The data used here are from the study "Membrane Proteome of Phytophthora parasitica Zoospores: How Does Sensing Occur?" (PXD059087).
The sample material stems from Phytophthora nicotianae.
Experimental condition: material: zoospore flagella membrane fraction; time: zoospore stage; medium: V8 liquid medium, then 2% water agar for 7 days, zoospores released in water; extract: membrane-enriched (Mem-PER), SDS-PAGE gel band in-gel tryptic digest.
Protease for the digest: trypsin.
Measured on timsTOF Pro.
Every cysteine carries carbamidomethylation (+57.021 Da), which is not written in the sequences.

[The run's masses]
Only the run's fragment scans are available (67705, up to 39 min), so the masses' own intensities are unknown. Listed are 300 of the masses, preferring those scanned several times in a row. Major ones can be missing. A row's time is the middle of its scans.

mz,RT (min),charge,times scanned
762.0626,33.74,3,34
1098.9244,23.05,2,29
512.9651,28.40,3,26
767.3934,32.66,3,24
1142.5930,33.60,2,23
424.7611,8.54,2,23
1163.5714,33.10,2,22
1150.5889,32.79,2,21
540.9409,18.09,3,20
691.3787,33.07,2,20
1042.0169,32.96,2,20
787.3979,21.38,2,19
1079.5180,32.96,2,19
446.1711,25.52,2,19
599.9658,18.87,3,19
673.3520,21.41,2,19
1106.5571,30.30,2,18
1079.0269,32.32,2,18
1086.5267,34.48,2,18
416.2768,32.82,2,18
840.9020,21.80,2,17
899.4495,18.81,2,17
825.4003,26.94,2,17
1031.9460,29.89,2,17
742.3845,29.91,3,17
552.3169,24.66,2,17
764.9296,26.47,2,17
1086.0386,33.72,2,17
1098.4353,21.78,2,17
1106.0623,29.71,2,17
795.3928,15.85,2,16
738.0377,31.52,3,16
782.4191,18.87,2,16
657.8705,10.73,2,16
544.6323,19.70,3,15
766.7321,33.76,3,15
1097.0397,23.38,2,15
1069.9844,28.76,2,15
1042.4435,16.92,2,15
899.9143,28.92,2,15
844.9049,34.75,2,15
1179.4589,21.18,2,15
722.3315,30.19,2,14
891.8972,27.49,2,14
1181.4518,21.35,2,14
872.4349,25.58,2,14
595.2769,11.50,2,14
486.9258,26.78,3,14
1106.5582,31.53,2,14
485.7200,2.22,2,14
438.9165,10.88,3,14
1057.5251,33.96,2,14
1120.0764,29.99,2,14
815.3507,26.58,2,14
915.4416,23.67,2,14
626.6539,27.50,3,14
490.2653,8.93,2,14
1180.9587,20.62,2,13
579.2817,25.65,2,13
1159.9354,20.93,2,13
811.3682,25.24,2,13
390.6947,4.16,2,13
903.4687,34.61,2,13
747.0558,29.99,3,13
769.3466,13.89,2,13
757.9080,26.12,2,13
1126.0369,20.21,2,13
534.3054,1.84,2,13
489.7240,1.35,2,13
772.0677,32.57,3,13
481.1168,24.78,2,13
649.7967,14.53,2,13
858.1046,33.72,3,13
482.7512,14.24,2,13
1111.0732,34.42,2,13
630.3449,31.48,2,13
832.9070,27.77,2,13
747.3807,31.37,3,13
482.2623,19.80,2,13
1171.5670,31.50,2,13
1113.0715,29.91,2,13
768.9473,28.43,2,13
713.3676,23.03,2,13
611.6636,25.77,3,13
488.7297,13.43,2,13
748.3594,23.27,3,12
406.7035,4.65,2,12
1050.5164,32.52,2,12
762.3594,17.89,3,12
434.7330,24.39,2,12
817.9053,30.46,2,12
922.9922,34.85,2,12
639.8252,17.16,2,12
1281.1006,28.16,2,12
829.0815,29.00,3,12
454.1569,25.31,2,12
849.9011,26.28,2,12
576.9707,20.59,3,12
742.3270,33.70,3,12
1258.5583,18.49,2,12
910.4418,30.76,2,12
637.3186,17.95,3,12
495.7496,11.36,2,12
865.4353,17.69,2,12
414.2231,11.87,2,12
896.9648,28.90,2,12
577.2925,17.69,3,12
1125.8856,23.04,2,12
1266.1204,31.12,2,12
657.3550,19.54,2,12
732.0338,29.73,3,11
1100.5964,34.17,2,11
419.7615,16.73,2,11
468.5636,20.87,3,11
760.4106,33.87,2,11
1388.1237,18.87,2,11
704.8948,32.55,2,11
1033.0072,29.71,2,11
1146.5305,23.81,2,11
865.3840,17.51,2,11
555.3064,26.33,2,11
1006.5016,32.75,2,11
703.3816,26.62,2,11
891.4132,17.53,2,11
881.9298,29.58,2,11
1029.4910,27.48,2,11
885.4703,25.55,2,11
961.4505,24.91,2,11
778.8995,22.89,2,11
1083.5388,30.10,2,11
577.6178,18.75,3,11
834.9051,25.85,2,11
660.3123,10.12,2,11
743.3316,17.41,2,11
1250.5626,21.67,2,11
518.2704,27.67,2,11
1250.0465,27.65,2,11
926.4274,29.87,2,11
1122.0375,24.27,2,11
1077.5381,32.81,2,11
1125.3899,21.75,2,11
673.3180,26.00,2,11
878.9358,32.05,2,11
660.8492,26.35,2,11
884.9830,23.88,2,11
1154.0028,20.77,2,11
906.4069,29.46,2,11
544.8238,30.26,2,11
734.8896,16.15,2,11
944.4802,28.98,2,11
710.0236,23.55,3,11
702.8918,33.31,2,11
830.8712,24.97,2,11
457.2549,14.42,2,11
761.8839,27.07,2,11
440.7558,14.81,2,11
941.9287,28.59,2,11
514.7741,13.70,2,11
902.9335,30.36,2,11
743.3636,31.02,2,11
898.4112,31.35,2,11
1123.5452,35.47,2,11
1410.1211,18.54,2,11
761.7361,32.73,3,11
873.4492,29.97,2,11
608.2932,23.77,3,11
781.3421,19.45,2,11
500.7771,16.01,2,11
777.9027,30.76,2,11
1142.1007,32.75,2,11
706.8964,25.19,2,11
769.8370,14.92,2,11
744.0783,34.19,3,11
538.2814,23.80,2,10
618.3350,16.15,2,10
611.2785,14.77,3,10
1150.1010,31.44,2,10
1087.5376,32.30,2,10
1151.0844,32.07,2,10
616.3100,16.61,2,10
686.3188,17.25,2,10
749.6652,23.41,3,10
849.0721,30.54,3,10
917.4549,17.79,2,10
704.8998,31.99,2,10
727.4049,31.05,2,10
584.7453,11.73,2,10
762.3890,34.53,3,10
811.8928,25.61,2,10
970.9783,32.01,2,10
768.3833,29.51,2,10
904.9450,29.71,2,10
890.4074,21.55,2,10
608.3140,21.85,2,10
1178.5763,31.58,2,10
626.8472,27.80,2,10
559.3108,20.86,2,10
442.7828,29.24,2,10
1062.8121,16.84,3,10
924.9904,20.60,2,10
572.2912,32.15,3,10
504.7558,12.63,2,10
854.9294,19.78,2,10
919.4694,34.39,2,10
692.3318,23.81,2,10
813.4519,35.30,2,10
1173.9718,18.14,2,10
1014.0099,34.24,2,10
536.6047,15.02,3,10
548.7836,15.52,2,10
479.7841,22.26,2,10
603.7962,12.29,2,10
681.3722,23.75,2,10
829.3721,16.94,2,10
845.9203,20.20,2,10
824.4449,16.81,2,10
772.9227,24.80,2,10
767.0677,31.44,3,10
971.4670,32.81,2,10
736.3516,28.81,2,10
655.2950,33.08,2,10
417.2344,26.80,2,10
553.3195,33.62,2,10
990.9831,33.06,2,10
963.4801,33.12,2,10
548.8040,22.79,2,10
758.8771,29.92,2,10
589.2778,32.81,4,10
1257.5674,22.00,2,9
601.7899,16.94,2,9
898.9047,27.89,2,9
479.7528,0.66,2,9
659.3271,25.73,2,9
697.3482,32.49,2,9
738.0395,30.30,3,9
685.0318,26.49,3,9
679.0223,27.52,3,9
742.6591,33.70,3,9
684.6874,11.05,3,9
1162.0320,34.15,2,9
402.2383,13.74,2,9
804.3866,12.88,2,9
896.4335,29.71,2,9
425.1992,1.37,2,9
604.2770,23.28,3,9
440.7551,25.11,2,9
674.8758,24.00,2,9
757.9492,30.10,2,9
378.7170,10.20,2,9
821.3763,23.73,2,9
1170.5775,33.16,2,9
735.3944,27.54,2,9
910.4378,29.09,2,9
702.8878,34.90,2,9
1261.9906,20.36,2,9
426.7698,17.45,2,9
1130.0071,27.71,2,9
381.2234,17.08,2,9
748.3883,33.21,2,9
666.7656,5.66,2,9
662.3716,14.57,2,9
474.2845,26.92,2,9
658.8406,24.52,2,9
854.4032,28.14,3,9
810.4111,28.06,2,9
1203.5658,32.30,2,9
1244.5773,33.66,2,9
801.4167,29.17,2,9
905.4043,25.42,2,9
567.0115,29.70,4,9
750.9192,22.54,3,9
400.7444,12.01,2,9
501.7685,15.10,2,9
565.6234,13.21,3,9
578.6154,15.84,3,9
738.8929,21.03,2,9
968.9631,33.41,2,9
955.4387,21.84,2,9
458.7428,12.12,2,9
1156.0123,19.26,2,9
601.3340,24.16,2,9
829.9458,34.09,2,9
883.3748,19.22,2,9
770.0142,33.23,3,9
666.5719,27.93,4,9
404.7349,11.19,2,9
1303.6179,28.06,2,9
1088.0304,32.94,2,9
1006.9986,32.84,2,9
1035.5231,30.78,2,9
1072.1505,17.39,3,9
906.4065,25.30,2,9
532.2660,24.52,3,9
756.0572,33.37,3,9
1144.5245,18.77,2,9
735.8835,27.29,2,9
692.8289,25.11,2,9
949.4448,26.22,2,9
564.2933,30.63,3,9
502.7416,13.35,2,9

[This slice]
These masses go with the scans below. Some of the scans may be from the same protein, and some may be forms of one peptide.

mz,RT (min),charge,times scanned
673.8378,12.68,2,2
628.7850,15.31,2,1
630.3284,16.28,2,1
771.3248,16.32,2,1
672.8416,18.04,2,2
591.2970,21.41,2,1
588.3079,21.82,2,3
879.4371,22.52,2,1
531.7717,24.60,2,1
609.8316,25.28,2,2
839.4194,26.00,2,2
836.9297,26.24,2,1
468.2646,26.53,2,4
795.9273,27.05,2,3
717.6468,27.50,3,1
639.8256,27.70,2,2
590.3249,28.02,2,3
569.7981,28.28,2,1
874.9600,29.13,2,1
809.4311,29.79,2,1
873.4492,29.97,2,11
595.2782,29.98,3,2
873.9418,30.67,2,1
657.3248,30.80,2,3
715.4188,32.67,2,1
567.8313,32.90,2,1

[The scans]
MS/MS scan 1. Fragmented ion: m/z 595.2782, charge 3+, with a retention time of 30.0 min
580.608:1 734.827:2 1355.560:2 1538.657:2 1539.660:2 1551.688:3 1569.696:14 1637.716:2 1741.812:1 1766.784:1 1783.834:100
Leading candidate: TITLDVEPSDSIDNVK plus a calcium ion in place of two protons (+37.947 Da), site not determined, about even
Protein: Ubiquitin-40S ribosomal protein S27a (L914_10173, W2IXD3), if the peptide is right
Peak annotations: y(13)(2+) at 734.83, y(12) at 1355.56, b(14) at 1538.66, b(14) M+1 at 1539.66, y(14)-18 at 1551.69, y(14) at 1569.70, b(15) at 1637.72, precursor at 1783.83

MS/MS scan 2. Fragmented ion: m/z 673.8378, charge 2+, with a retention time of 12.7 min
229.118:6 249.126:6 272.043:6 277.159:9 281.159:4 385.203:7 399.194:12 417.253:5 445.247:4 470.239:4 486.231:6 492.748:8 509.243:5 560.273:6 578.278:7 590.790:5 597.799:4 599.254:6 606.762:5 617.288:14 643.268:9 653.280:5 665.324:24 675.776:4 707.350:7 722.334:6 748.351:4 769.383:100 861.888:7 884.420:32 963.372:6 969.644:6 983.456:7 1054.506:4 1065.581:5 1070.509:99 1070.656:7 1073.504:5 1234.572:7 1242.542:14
Leading candidate: LYSVDPSVSHDK, almost certain
Protein: Uncharacterized protein (AM588_10008765, A0A0W8DV19)
Peak annotations: b(2) at 277.16, y(7)(2+) at 385.20, y(3) at 399.19, b(4)-18 at 445.25, y(4) at 486.23, b(5)-18 at 560.27, b(5) at 578.28, y(11)(2+) at 617.29, precursor-17(2+) at 665.32, y(7) at 769.38, y(8) at 884.42, y(10) at 1070.51

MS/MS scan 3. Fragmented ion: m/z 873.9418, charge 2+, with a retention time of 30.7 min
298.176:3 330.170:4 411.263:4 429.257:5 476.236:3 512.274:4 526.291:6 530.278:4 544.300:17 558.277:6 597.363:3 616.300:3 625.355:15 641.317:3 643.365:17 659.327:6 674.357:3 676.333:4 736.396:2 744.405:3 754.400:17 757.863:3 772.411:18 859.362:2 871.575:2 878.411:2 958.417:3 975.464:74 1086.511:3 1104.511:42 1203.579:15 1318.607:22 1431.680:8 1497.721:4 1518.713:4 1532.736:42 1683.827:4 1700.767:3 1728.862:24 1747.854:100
Leading candidate: TITLDVEPSDSIDN(deam)VK, highly likely
Protein: Ubiquitin-40S ribosomal protein S27a (L914_10173, W2IXD3)
Peak annotations: b(3)-18 at 298.18, b(4)-18 at 411.26, y(4) at 476.24, b(5)-18 at 526.29, b(5) at 544.30, b(6)-18 at 625.36, b(6) at 643.37, y(6)-17 at 659.33, b(7)-18 at 754.40, y(14)-18(2+) at 757.86, b(7) at 772.41, y(8) at 878.41, y(9) at 975.46, y(10)-18 at 1086.51, y(10) at 1104.51, y(11) at 1203.58, y(12) at 1318.61, y(13) at 1431.68, y(14) at 1532.74

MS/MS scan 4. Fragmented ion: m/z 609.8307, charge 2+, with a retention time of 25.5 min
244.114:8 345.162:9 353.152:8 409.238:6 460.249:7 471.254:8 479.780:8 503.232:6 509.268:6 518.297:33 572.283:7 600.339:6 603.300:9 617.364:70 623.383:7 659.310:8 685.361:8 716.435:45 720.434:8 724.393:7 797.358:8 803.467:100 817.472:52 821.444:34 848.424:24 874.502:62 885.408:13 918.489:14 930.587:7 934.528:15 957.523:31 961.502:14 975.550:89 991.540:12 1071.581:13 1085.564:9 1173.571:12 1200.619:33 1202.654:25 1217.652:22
Leading candidate: GWTASVVGNISK, almost certain
Protein: Protein arginine N-methyltransferase (L914_19017, W2FT94)
Peak annotations: b(2) at 244.11, b(3) at 345.16, b(5) at 503.23, y(5) at 518.30, y(6)-17 at 600.34, y(6) at 617.36, y(7) at 716.44, y(8) at 803.47, y(9) at 874.50, y(10) at 975.55

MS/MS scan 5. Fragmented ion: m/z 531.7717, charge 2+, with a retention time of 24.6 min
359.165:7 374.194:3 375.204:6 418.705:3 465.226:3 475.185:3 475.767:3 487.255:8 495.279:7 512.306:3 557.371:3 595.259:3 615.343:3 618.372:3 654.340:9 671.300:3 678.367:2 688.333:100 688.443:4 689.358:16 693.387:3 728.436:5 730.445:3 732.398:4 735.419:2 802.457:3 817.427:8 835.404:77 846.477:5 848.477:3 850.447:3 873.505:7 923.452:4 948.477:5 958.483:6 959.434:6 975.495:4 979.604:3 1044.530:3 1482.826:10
Leading candidate: NIFPESPMK, almost certain
Protein: Calcium-transporting ATPase (L914_06370, W2LHJ7)
Peak annotations: b(3) at 375.20, internal-IFPE at 487.26, b(6)-17 at 671.30, b(6) at 688.33, y(7) at 835.40, y(8) at 948.48

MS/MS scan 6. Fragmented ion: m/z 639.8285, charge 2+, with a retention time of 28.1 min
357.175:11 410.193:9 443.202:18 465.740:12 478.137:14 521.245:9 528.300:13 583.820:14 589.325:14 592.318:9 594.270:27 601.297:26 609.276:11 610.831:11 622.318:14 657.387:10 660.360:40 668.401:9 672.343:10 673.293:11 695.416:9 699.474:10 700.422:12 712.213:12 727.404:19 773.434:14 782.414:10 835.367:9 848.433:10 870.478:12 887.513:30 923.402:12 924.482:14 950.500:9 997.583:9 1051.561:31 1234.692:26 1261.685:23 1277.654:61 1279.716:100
Leading candidate: TEGAVLLWM(ox)NK isolated at M+1, less likely; alternatively ASTMLPAEIMSK, less likely
More than one peptide fits the precursor and some of the fragments.
Protein: Calcium-transporting ATPase (L914_06370, W2LHJ7), if the peptide is right
Peak annotations for the first candidate: y(4) at 594.27, b(8) at 870.48, precursor at 1277.65

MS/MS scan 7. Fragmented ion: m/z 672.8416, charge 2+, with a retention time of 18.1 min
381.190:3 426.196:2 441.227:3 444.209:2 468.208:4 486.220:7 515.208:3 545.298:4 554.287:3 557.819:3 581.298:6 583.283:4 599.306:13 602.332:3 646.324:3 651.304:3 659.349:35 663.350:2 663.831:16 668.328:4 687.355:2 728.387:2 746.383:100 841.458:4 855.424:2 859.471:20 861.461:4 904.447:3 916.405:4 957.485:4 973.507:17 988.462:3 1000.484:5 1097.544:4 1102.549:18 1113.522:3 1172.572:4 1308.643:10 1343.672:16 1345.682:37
Leading candidate: EIENLSGGELQR, almost certain
Protein: ABC transporter E family member 2 (L915_06796, W2J7V3)
Peak annotations: internal-ENLS at 444.21, b(4)-18 at 468.21, b(4) at 486.22, y(4) at 545.30, b(5)-18 at 581.30, b(5) at 599.31, y(5) at 602.33, y(6) at 659.35, precursor-18(2+) at 663.83, b(6)-18 at 668.33, y(7) at 746.38, y(8)-18 at 841.46, y(8) at 859.47, y(9) at 973.51, y(10) at 1102.55

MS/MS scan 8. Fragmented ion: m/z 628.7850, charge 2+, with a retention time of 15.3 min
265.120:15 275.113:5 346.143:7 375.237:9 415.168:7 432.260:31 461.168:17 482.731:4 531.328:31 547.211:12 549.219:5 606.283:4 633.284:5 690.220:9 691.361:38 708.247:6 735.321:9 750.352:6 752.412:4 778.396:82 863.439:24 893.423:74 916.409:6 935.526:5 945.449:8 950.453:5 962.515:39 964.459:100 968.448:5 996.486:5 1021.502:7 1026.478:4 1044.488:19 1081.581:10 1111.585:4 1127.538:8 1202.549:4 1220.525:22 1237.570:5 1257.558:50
Leading candidate: EYADSCVGSLR, almost certain
Protein: Uncharacterized protein (AM588_10008765, A0A0W8DV19)
Peak annotations: a(2) at 265.12, b(3)-18 at 346.14, y(3) at 375.24, y(4) at 432.26, b(4)-18 at 461.17, y(9)(2+) at 482.73, y(5) at 531.33, y(6) at 691.36, y(7) at 778.40, y(8) at 893.42, y(9) at 964.46

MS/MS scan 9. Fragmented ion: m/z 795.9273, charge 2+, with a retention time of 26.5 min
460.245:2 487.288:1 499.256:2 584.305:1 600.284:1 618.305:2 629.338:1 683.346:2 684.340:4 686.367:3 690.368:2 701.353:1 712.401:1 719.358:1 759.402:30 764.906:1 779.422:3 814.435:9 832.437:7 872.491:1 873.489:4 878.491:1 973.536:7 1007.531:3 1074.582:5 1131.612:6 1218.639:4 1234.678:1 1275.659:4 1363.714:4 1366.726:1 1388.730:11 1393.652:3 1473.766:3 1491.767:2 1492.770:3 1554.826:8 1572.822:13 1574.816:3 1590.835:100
Leading candidate: TTLGSGTTIPDTLASR, almost certain
Protein: Cutin hydrolase (L914_04725, W2NRY2)
Peak annotations: b(5) at 460.25, b(6)-18 at 499.26, b(7) at 618.31, y(14)-17(2+) at 686.37, b(8)-18 at 701.35, b(8) at 719.36, y(7) at 759.40, b(9)-18 at 814.44, b(9) at 832.44, y(8) at 872.49, y(9) at 973.54, y(10) at 1074.58, y(11) at 1131.61, y(12) at 1218.64, y(13) at 1275.66, y(14) at 1388.73, precursor at 1590.84

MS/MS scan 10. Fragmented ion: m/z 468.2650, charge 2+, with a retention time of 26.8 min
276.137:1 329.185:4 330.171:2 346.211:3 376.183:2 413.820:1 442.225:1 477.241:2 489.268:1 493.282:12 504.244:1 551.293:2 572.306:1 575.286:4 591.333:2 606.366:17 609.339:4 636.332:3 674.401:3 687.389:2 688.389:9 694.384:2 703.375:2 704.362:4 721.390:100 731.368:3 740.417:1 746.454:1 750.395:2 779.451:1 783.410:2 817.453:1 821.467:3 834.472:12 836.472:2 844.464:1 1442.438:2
Leading candidate: TLDLFQAK, almost certain
Protein: 26S proteasome non-ATPase regulatory subunit 3 (AM587_10004734, W2NWK1)
Peak annotations: internal-FQ at 276.14, y(3)-17 at 329.19, b(3) at 330.17, y(3) at 346.21, y(4) at 493.28, b(5)-18 at 572.31, y(5) at 606.37, y(6)-18 at 703.38, y(6)-17 at 704.36, y(6) at 721.39, y(7)-17 at 817.45, y(7) at 834.47

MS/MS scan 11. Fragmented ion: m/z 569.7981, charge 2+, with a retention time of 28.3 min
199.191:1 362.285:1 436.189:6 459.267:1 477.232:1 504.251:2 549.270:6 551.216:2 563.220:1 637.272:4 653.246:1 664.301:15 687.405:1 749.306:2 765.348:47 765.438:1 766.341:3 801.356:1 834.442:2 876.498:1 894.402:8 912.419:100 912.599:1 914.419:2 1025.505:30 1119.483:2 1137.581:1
Leading candidate: ILFTDICEK, almost certain
Protein: 26S proteasome non-ATPase regulatory subunit 3 (AM587_10004734, W2NWK1)
Peak annotations: y(3) at 436.19, y(8)-18(2+) at 504.25, y(4) at 549.27, y(5) at 664.30, y(6) at 765.35, y(7)-18 at 894.40, y(7) at 912.42, y(8) at 1025.51

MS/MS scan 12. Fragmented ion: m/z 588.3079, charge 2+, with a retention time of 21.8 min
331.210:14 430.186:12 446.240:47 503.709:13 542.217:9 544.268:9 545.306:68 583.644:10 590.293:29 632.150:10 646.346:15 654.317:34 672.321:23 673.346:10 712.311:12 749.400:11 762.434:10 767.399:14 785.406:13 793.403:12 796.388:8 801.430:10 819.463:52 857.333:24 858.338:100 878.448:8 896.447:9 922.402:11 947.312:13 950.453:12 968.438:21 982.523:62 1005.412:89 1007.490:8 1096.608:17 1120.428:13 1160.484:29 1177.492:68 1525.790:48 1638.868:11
Leading candidate: none found

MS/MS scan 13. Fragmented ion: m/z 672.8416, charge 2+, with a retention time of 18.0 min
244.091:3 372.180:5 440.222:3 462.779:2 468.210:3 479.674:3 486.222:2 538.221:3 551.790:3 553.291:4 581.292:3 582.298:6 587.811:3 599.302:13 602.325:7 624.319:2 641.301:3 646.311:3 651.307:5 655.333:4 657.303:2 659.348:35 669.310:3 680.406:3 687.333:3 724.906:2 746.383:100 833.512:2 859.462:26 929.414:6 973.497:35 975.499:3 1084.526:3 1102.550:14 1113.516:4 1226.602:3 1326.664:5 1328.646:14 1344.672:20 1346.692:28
The same precursor as scan 7 and at about the same time. Shared peaks include scan 7's b(4), b(5), y(5), y(6), y(7), y(8), y(9) and y(10).
Leading candidate: EIENLSGGELQR, almost certain
Protein: ABC transporter E family member 2 (L915_06796, W2J7V3)
Peak annotations: internal-EN at 244.09, b(3) at 372.18, b(4)-18 at 468.21, b(4) at 486.22, b(5)-18 at 581.29, b(5) at 599.30, y(5) at 602.33, y(6) at 659.35, b(6)-17 at 669.31, y(7) at 746.38, y(8) at 859.46, b(9) at 929.41, y(9) at 973.50, y(10)-18 at 1084.53, y(10) at 1102.55, precursor at 1344.67

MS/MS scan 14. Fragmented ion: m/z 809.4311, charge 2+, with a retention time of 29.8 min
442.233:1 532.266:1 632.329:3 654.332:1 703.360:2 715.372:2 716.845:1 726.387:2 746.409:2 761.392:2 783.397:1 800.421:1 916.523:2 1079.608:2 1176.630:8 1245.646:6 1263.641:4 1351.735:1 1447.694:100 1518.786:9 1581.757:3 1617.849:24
Leading candidate: VAPSSPYGITLEEVR, highly likely
Protein: Calcium-transporting ATPase (L914_06370, W2LHJ7)
Peak annotations: b(5) at 442.23, y(4) at 532.27, y(11)(2+) at 632.33, y(13)-18(2+) at 715.37, y(6) at 746.41, precursor-18(2+) at 800.42, y(8) at 916.52, y(10) at 1176.63, y(11)-18 at 1245.65, y(11) at 1263.64, y(14) at 1518.79, precursor at 1617.85

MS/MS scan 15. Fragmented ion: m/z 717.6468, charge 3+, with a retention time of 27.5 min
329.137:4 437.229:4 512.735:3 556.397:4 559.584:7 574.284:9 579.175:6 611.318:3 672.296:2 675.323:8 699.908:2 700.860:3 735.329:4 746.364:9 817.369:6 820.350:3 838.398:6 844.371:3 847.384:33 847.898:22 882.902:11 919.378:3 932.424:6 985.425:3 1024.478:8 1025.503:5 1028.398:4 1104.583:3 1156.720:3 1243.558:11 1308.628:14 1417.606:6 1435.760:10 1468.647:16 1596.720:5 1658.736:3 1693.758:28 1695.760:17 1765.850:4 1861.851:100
Leading candidate: ECPAPQCGAGVFMATHFDR, almost certain
Protein: Ubiquitin-40S ribosomal protein S27a (L914_10173, W2IXD3)
Peak annotations: y(8)(2+) at 512.74, y(4) at 574.28, y(5) at 675.32, y(6) at 746.36, y(15)(2+) at 847.38, y(16)(2+) at 882.90, y(8) at 1024.48, b(10) at 1028.40, y(12) at 1308.63, y(13) at 1468.65, y(14) at 1596.72, y(15) at 1693.76, y(17) at 1861.85

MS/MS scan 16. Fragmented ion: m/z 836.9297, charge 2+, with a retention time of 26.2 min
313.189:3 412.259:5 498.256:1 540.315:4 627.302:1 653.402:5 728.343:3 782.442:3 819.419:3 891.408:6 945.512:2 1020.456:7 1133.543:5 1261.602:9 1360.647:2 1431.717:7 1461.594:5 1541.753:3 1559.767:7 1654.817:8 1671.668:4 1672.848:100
Leading candidate: IQAVQLEYTESYTK, almost certain
Protein: 26S proteasome non-ATPase regulatory subunit 3 (AM587_10004734, W2NWK1)
Peak annotations: b(3) at 313.19, b(4) at 412.26, y(4) at 498.26, b(5) at 540.32, y(5) at 627.30, b(6) at 653.40, y(6) at 728.34, b(7) at 782.44, y(7) at 891.41, b(8) at 945.51, y(8) at 1020.46, y(9) at 1133.54, y(10) at 1261.60, y(11) at 1360.65, y(12) at 1431.72, y(13)-18 at 1541.75, y(13) at 1559.77, precursor at 1672.85

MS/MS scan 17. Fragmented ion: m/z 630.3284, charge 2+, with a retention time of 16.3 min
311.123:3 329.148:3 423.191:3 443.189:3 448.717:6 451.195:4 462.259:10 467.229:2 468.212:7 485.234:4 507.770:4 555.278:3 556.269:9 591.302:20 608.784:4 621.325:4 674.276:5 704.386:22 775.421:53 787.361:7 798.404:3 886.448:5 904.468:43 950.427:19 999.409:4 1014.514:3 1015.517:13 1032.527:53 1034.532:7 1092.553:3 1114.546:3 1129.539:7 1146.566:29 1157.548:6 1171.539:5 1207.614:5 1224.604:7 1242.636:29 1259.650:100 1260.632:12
Leading candidate: LNQEALETVDK, almost certain
Protein: 26S proteasome non-ATPase regulatory subunit 3 (AM587_10004734, W2NWK1)
Peak annotations: internal-QEA at 329.15, internal-NQEA at 443.19, y(4) at 462.26, b(4)-18 at 467.23, b(4)-17 at 468.21, b(4) at 485.23, y(5) at 591.30, precursor-18(2+) at 621.33, y(6) at 704.39, y(7) at 775.42, b(7) at 798.40, y(8)-18 at 886.45, y(8) at 904.47, y(9)-18 at 1014.51, y(9) at 1032.53, y(10)-17 at 1129.54, y(10) at 1146.57, precursor at 1259.65

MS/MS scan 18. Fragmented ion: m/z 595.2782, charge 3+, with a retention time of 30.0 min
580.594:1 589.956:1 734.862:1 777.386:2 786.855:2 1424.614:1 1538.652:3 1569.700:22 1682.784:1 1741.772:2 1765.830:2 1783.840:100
Leading candidate: unknown

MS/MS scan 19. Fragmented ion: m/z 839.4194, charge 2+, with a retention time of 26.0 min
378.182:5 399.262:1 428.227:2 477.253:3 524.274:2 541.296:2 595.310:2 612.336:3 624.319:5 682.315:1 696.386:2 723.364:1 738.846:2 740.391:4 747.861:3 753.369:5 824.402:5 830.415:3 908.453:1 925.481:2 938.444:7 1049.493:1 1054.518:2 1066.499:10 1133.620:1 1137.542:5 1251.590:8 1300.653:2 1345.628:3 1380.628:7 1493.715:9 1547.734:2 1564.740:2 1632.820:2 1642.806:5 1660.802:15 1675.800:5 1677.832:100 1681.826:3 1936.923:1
Leading candidate: LALENAQNAEFVCAK, almost certain
Protein: 26S proteasome non-ATPase regulatory subunit 3 (AM587_10004734, W2NWK1)
Peak annotations: y(3) at 378.18, y(4) at 477.25, b(5)-17 at 524.27, b(5) at 541.30, b(6)-17 at 595.31, b(6) at 612.34, y(5) at 624.32, b(7)-17 at 723.36, y(13)-17(2+) at 738.85, b(7) at 740.39, y(6) at 753.37, y(7) at 824.40, precursor-18(2+) at 830.42, b(9)-17 at 908.45, b(9) at 925.48, y(8) at 938.44, y(9)-17 at 1049.49, b(10) at 1054.52, y(9) at 1066.50, y(10) at 1137.54, y(11) at 1251.59, b(12) at 1300.65, y(12) at 1380.63, y(13) at 1493.72, y(14)-17 at 1547.73, y(14) at 1564.74, precursor at 1677.83

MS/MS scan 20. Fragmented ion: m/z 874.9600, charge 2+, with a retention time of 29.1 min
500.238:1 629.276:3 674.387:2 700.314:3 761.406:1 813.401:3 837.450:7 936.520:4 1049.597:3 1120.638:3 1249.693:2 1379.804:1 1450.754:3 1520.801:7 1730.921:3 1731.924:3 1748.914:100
Leading candidate: EVAAEEALVYEELKR, almost certain
Protein: 26S proteasome non-ATPase regulatory subunit 3 (AM587_10004734, W2NWK1)
Peak annotations: b(5) at 500.24, b(6) at 629.28, y(5) at 674.39, b(7) at 700.31, b(8) at 813.40, y(6) at 837.45, y(7) at 936.52, y(8) at 1049.60, y(9) at 1120.64, y(10) at 1249.69, y(13) at 1520.80, precursor at 1748.91

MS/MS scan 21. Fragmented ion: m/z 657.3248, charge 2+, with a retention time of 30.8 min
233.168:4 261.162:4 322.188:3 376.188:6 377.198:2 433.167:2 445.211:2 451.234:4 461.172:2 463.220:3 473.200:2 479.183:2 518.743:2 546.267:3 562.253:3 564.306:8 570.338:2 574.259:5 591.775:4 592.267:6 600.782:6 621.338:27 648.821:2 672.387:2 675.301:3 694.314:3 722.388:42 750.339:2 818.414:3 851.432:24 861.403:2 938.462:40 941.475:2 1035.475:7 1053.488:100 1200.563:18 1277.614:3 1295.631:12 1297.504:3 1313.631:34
Leading candidate: LFDSETGLEFR, almost certain
Protein: Uncharacterized protein (AM588_10008765, A0A0W8DV19)
Peak annotations: a(2) at 233.17, b(2) at 261.16, y(2) at 322.19, b(3) at 376.19, b(4)-18 at 445.21, y(3) at 451.23, b(4) at 463.22, internal-FDSE at 479.18, y(9)-17(2+) at 518.74, b(5)-18 at 574.26, y(10)-18(2+) at 591.78, b(5) at 592.27, y(10)(2+) at 600.78, y(5) at 621.34, precursor-17(2+) at 648.82, b(6)-18 at 675.30, y(6) at 722.39, b(7) at 750.34, y(7) at 851.43, y(8) at 938.46, y(9)-18 at 1035.48, y(9) at 1053.49, y(10) at 1200.56

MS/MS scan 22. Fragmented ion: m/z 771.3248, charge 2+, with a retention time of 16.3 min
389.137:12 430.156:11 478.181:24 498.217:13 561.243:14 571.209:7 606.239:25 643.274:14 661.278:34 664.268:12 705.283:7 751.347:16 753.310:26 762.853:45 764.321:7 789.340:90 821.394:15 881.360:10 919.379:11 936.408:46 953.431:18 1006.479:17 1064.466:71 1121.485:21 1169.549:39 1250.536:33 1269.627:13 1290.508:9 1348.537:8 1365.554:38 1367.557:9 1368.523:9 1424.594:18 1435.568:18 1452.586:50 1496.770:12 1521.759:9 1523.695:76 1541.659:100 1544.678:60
Leading candidate: CHVTYQFQGEDSA, almost certain
Protein: Ubiquitin-40S ribosomal protein S27a (L914_10173, W2IXD3)
Peak annotations: internal-QGED at 430.16, y(5) at 478.18, b(4) at 498.22, b(9)(2+) at 561.24, y(6) at 606.24, b(5)-18 at 643.27, b(5) at 661.28, y(7) at 753.31, b(6) at 789.34, y(8) at 881.36, b(7)-17 at 919.38, b(7) at 936.41, b(8) at 1064.47, b(9) at 1121.49, b(10) at 1250.54, b(11)-17 at 1348.54, b(11) at 1365.55, a(12) at 1424.59, b(12)-17 at 1435.57, b(12) at 1452.59

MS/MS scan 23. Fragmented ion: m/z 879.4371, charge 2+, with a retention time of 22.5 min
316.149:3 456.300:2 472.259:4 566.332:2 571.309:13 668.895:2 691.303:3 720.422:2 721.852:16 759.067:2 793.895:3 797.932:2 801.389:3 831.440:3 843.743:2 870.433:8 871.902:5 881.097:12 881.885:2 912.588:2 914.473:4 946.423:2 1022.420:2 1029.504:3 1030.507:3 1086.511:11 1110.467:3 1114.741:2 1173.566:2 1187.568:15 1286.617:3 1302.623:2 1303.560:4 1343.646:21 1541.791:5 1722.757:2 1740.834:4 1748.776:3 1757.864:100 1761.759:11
Leading candidate: SEVVGVTGDGTNDAPALR, almost certain
Protein: Calcium-transporting ATPase (L914_06370, W2LHJ7)
Peak annotations: b(3) at 316.15, y(4) at 456.30, b(6) at 571.31, y(15)(2+) at 721.85, precursor-18(2+) at 870.43, y(9) at 914.47, y(10) at 1029.50, y(10) M+1 at 1030.51, y(11) at 1086.51, y(12) at 1187.57, y(13) at 1286.62, y(14) at 1343.65, y(16) at 1541.79, precursor at 1757.86

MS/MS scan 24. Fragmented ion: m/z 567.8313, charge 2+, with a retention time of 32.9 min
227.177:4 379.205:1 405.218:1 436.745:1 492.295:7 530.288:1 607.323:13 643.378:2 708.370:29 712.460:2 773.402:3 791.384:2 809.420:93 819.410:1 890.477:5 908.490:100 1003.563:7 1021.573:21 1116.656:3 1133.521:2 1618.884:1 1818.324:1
Leading candidate: ILVTTDLFGR, almost certain
Protein: RNA helicase (L914_06822, W2NLS8)
Peak annotations: b(2) at 227.18, y(7)(2+) at 405.22, y(4) at 492.30, y(5) at 607.32, y(6) at 708.37, y(7) at 809.42, y(8)-18 at 890.48, y(8) at 908.49, y(9)-18 at 1003.56, y(9) at 1021.57

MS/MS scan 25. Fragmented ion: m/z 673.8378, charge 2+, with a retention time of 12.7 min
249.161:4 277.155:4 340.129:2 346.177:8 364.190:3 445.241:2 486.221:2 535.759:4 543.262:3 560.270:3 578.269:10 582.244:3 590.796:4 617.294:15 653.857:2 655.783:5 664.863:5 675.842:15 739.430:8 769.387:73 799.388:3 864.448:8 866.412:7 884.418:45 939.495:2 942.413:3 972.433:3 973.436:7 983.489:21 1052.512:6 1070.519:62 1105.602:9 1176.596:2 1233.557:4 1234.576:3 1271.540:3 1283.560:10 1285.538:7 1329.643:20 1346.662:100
Same precursor as scan 2 and at about the same time. The peaks in common include scan 2's b(2), y(4), y(7), y(8), y(10) and y(11)(2+).
Leading candidate: LYSVDPSVSHDK, almost certain
Protein: Uncharacterized protein (AM588_10008765, A0A0W8DV19)
Peak annotations: a(2) at 249.16, b(2) at 277.16, internal-SHD at 340.13, b(3)-18 at 346.18, b(3) at 364.19, b(4)-18 at 445.24, y(4) at 486.22, y(10)(2+) at 535.76, b(10)(2+) at 543.26, b(5)-18 at 560.27, y(11)(2+) at 617.29, y(7) at 769.39, y(8)-18 at 866.41, y(8) at 884.42, y(9) at 983.49, y(10)-18 at 1052.51, y(10) at 1070.52, y(11) at 1233.56, precursor at 1346.66

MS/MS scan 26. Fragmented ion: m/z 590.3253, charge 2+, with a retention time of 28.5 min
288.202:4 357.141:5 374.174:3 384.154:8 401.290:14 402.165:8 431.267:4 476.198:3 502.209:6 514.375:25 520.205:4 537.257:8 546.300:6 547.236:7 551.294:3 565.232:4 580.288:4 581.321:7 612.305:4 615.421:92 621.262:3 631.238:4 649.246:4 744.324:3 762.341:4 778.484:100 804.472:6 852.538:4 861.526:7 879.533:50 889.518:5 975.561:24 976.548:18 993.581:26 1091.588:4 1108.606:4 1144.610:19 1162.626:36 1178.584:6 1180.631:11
Leading candidate: ADNTYTLILR, almost certain
Protein: 26S proteasome non-ATPase regulatory subunit 3 (AM587_10004734, W2NWK1)
Peak annotations: y(2) at 288.20, b(4)-18 at 384.15, y(3) at 401.29, b(4) at 402.17, y(7)-18(2+) at 431.27, y(4) at 514.38, y(9)-17(2+) at 546.30, b(5) at 565.23, precursor-18(2+) at 581.32, y(5) at 615.42, b(6)-17 at 649.25, b(7)-17 at 762.34, y(6) at 778.48, y(7)-18 at 861.53, y(7) at 879.53, y(8)-18 at 975.56, y(8)-17 at 976.55, y(8) at 993.58, y(9)-17 at 1091.59, y(9) at 1108.61

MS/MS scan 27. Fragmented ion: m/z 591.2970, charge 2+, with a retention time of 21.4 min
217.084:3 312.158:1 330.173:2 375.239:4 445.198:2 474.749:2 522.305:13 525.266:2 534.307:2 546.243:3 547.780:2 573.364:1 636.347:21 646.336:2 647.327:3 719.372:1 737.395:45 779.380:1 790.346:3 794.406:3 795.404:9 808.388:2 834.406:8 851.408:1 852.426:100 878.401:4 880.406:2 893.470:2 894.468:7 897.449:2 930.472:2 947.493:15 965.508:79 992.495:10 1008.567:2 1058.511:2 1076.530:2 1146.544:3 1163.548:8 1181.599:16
Leading candidate: SEIDTNFTVR, almost certain
Protein: Calcium-transporting ATPase (L914_06370, W2LHJ7)
Peak annotations: b(2) at 217.08, b(3)-18 at 312.16, y(3) at 375.24, b(4) at 445.20, y(8)-17(2+) at 474.75, y(4) at 522.31, b(5) at 546.24, y(9)(2+) at 547.78, y(5) at 636.35, y(6) at 737.40, y(7)-18 at 834.41, y(7) at 852.43, y(8)-18 at 947.49, y(8) at 965.51, y(9)-18 at 1076.53

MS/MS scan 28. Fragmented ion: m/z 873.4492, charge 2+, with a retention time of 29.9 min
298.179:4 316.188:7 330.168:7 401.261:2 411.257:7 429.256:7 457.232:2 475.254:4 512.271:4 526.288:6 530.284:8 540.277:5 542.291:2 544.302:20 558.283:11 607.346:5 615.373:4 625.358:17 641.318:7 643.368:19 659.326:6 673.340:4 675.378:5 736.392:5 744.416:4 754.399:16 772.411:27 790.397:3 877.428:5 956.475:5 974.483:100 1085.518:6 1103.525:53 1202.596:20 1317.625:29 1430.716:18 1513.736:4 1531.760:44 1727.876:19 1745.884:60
Against scan 3, this peptide measures about 0.99 Da lighter. The peaks in common include that scan's b(5), b(6) and b(7). Shifted by that mass: scan 3's y(4) to 475.25, y(8) to 877.43, y(9) to 974.48, y(10) to 1103.53, y(11) to 1202.60.
Leading candidate: TITLDVEPSDSIDNVK, almost certain
Protein: Ubiquitin-40S ribosomal protein S27a (L914_10173, W2IXD3)
Peak annotations: b(3)-18 at 298.18, b(3) at 316.19, internal-TLD at 330.17, b(4)-18 at 411.26, internal-LDVE at 457.23, y(4) at 475.25, b(5)-18 at 526.29, b(5) at 544.30, a(6) at 615.37, b(6)-18 at 625.36, b(6) at 643.37, y(6) at 675.38, a(7) at 744.42, b(7)-18 at 754.40, b(7) at 772.41, y(7) at 790.40, y(8) at 877.43, y(9) at 974.48, y(10)-18 at 1085.52, y(10) at 1103.53, y(11) at 1202.60, y(12) at 1317.63, y(13) at 1430.72, y(14)-18 at 1513.74, y(14) at 1531.76, precursor at 1745.88

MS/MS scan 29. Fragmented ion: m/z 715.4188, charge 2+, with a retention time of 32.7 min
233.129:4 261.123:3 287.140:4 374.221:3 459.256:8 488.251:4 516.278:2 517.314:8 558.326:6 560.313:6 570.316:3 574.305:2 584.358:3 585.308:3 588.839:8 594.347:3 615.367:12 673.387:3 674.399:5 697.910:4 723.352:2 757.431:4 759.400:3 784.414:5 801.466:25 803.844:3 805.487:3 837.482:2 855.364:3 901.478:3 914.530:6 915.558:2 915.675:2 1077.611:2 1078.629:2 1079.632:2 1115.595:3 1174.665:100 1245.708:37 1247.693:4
Leading candidate: ALAPYLQLTNAVR, almost certain
Protein: 26S proteasome non-ATPase regulatory subunit 3 (AM587_10004734, W2NWK1)
Peak annotations: internal-PY-28 at 233.13, internal-PY at 261.12, b(5) at 516.28, y(5) at 560.31, y(6) at 673.39, b(7) at 757.43, y(7) at 801.47, y(8) at 914.53, y(9) at 1077.61, y(10) at 1174.67, y(11) at 1245.71

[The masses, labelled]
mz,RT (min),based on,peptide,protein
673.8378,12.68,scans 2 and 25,LYSVDPSVSHDK,Uncharacterized protein (A0A0W8DV19)
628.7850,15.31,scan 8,EYADSCVGSLR,Uncharacterized protein (A0A0W8DV19)
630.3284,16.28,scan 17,LNQEALETVDK,26S proteasome non-ATPase regulatory subunit 3 (W2NWK1)
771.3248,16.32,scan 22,CHVTYQFQGEDSA,Ubiquitin-40S ribosomal protein S27a (W2IXD3)
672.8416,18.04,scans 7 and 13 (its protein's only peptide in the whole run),EIENLSGGELQR,ABC transporter E family member 2 (W2J7V3) (rests on one peptide)
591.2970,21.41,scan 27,SEIDTNFTVR,Calcium-transporting ATPase (W2LHJ7)
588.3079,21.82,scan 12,unknown,-
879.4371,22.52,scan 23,SEVVGVTGDGTNDAPALR,Calcium-transporting ATPase (W2LHJ7)
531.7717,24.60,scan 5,NIFPESPMK,Calcium-transporting ATPase (W2LHJ7)
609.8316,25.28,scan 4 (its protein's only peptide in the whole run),GWTASVVGNISK,Protein arginine N-methyltransferase (W2FT94) (rests on one peptide)
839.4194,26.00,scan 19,LALENAQNAEFVCAK,26S proteasome non-ATPase regulatory subunit 3 (W2NWK1)
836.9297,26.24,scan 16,IQAVQLEYTESYTK,26S proteasome non-ATPase regulatory subunit 3 (W2NWK1)
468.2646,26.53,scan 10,TLDLFQAK,26S proteasome non-ATPase regulatory subunit 3 (W2NWK1)
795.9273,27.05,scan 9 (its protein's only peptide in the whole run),TTLGSGTTIPDTLASR,Cutin hydrolase (W2NRY2) (rests on one peptide)
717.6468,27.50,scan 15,ECPAPQCGAGVFMATHFDR,Ubiquitin-40S ribosomal protein S27a (W2IXD3)
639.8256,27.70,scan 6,TEGAVLLWM(ox)NK isolated at M+1 (only a guess),"Calcium-transporting ATPase (W2LHJ7), if the peptide is right"
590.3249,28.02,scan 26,ADNTYTLILR,26S proteasome non-ATPase regulatory subunit 3 (W2NWK1)
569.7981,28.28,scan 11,ILFTDICEK,26S proteasome non-ATPase regulatory subunit 3 (W2NWK1)
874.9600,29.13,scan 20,EVAAEEALVYEELKR,26S proteasome non-ATPase regulatory subunit 3 (W2NWK1)
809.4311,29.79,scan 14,VAPSSPYGITLEEVR,Calcium-transporting ATPase (W2LHJ7)
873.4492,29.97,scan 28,TITLDVEPSDSIDNVK,Ubiquitin-40S ribosomal protein S27a (W2IXD3)
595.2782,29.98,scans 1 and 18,TITLDVEPSDSIDNVK with a calcium ion in place of two protons (+37.947 Da) (unlocalised) (only a guess),"Ubiquitin-40S ribosomal protein S27a (W2IXD3), if the peptide is right"
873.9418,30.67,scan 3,TITLDVEPSDSIDN(deam)VK,Ubiquitin-40S ribosomal protein S27a (W2IXD3)
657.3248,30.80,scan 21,LFDSETGLEFR,Uncharacterized protein (A0A0W8DV19)
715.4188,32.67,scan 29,ALAPYLQLTNAVR,26S proteasome non-ATPase regulatory subunit 3 (W2NWK1)
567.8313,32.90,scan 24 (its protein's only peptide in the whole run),ILVTTDLFGR,RNA helicase (W2NLS8) (rests on one peptide)

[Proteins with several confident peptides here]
- Scans 2, 8, 21 and 25: 3 peptides of Uncharacterized protein (AM588_10008765, A0A0W8DV19). These scans cover residues 30-40, 89-100 and 190-200 of its 505 residues.
- Scans 3, 15, 22 and 28: 3 peptides of Ubiquitin-40S ribosomal protein S27a (L914_10173, W2IXD3). These scans cover residues 12-27, 120-138 and 144-156 of its 156 residues. Scan 1 may belong here too.
- Scans 5, 14, 23 and 27: 4 peptides of Calcium-transporting ATPase (L914_06370, W2LHJ7). These scans cover residues 33-47, 86-95, 102-110 and 699-716 of its 1040 residues. Scan 6 may belong here too.
- Scans 10, 11, 16, 17, 19, 20, 26 and 29: 8 peptides of 26S proteasome non-ATPase regulatory subunit 3 (AM587_10004734, W2NWK1). These scans cover residues 22-36, 165-175, 187-194, 281-294, 342-354, 374-383 and 403-426 of its 519 residues.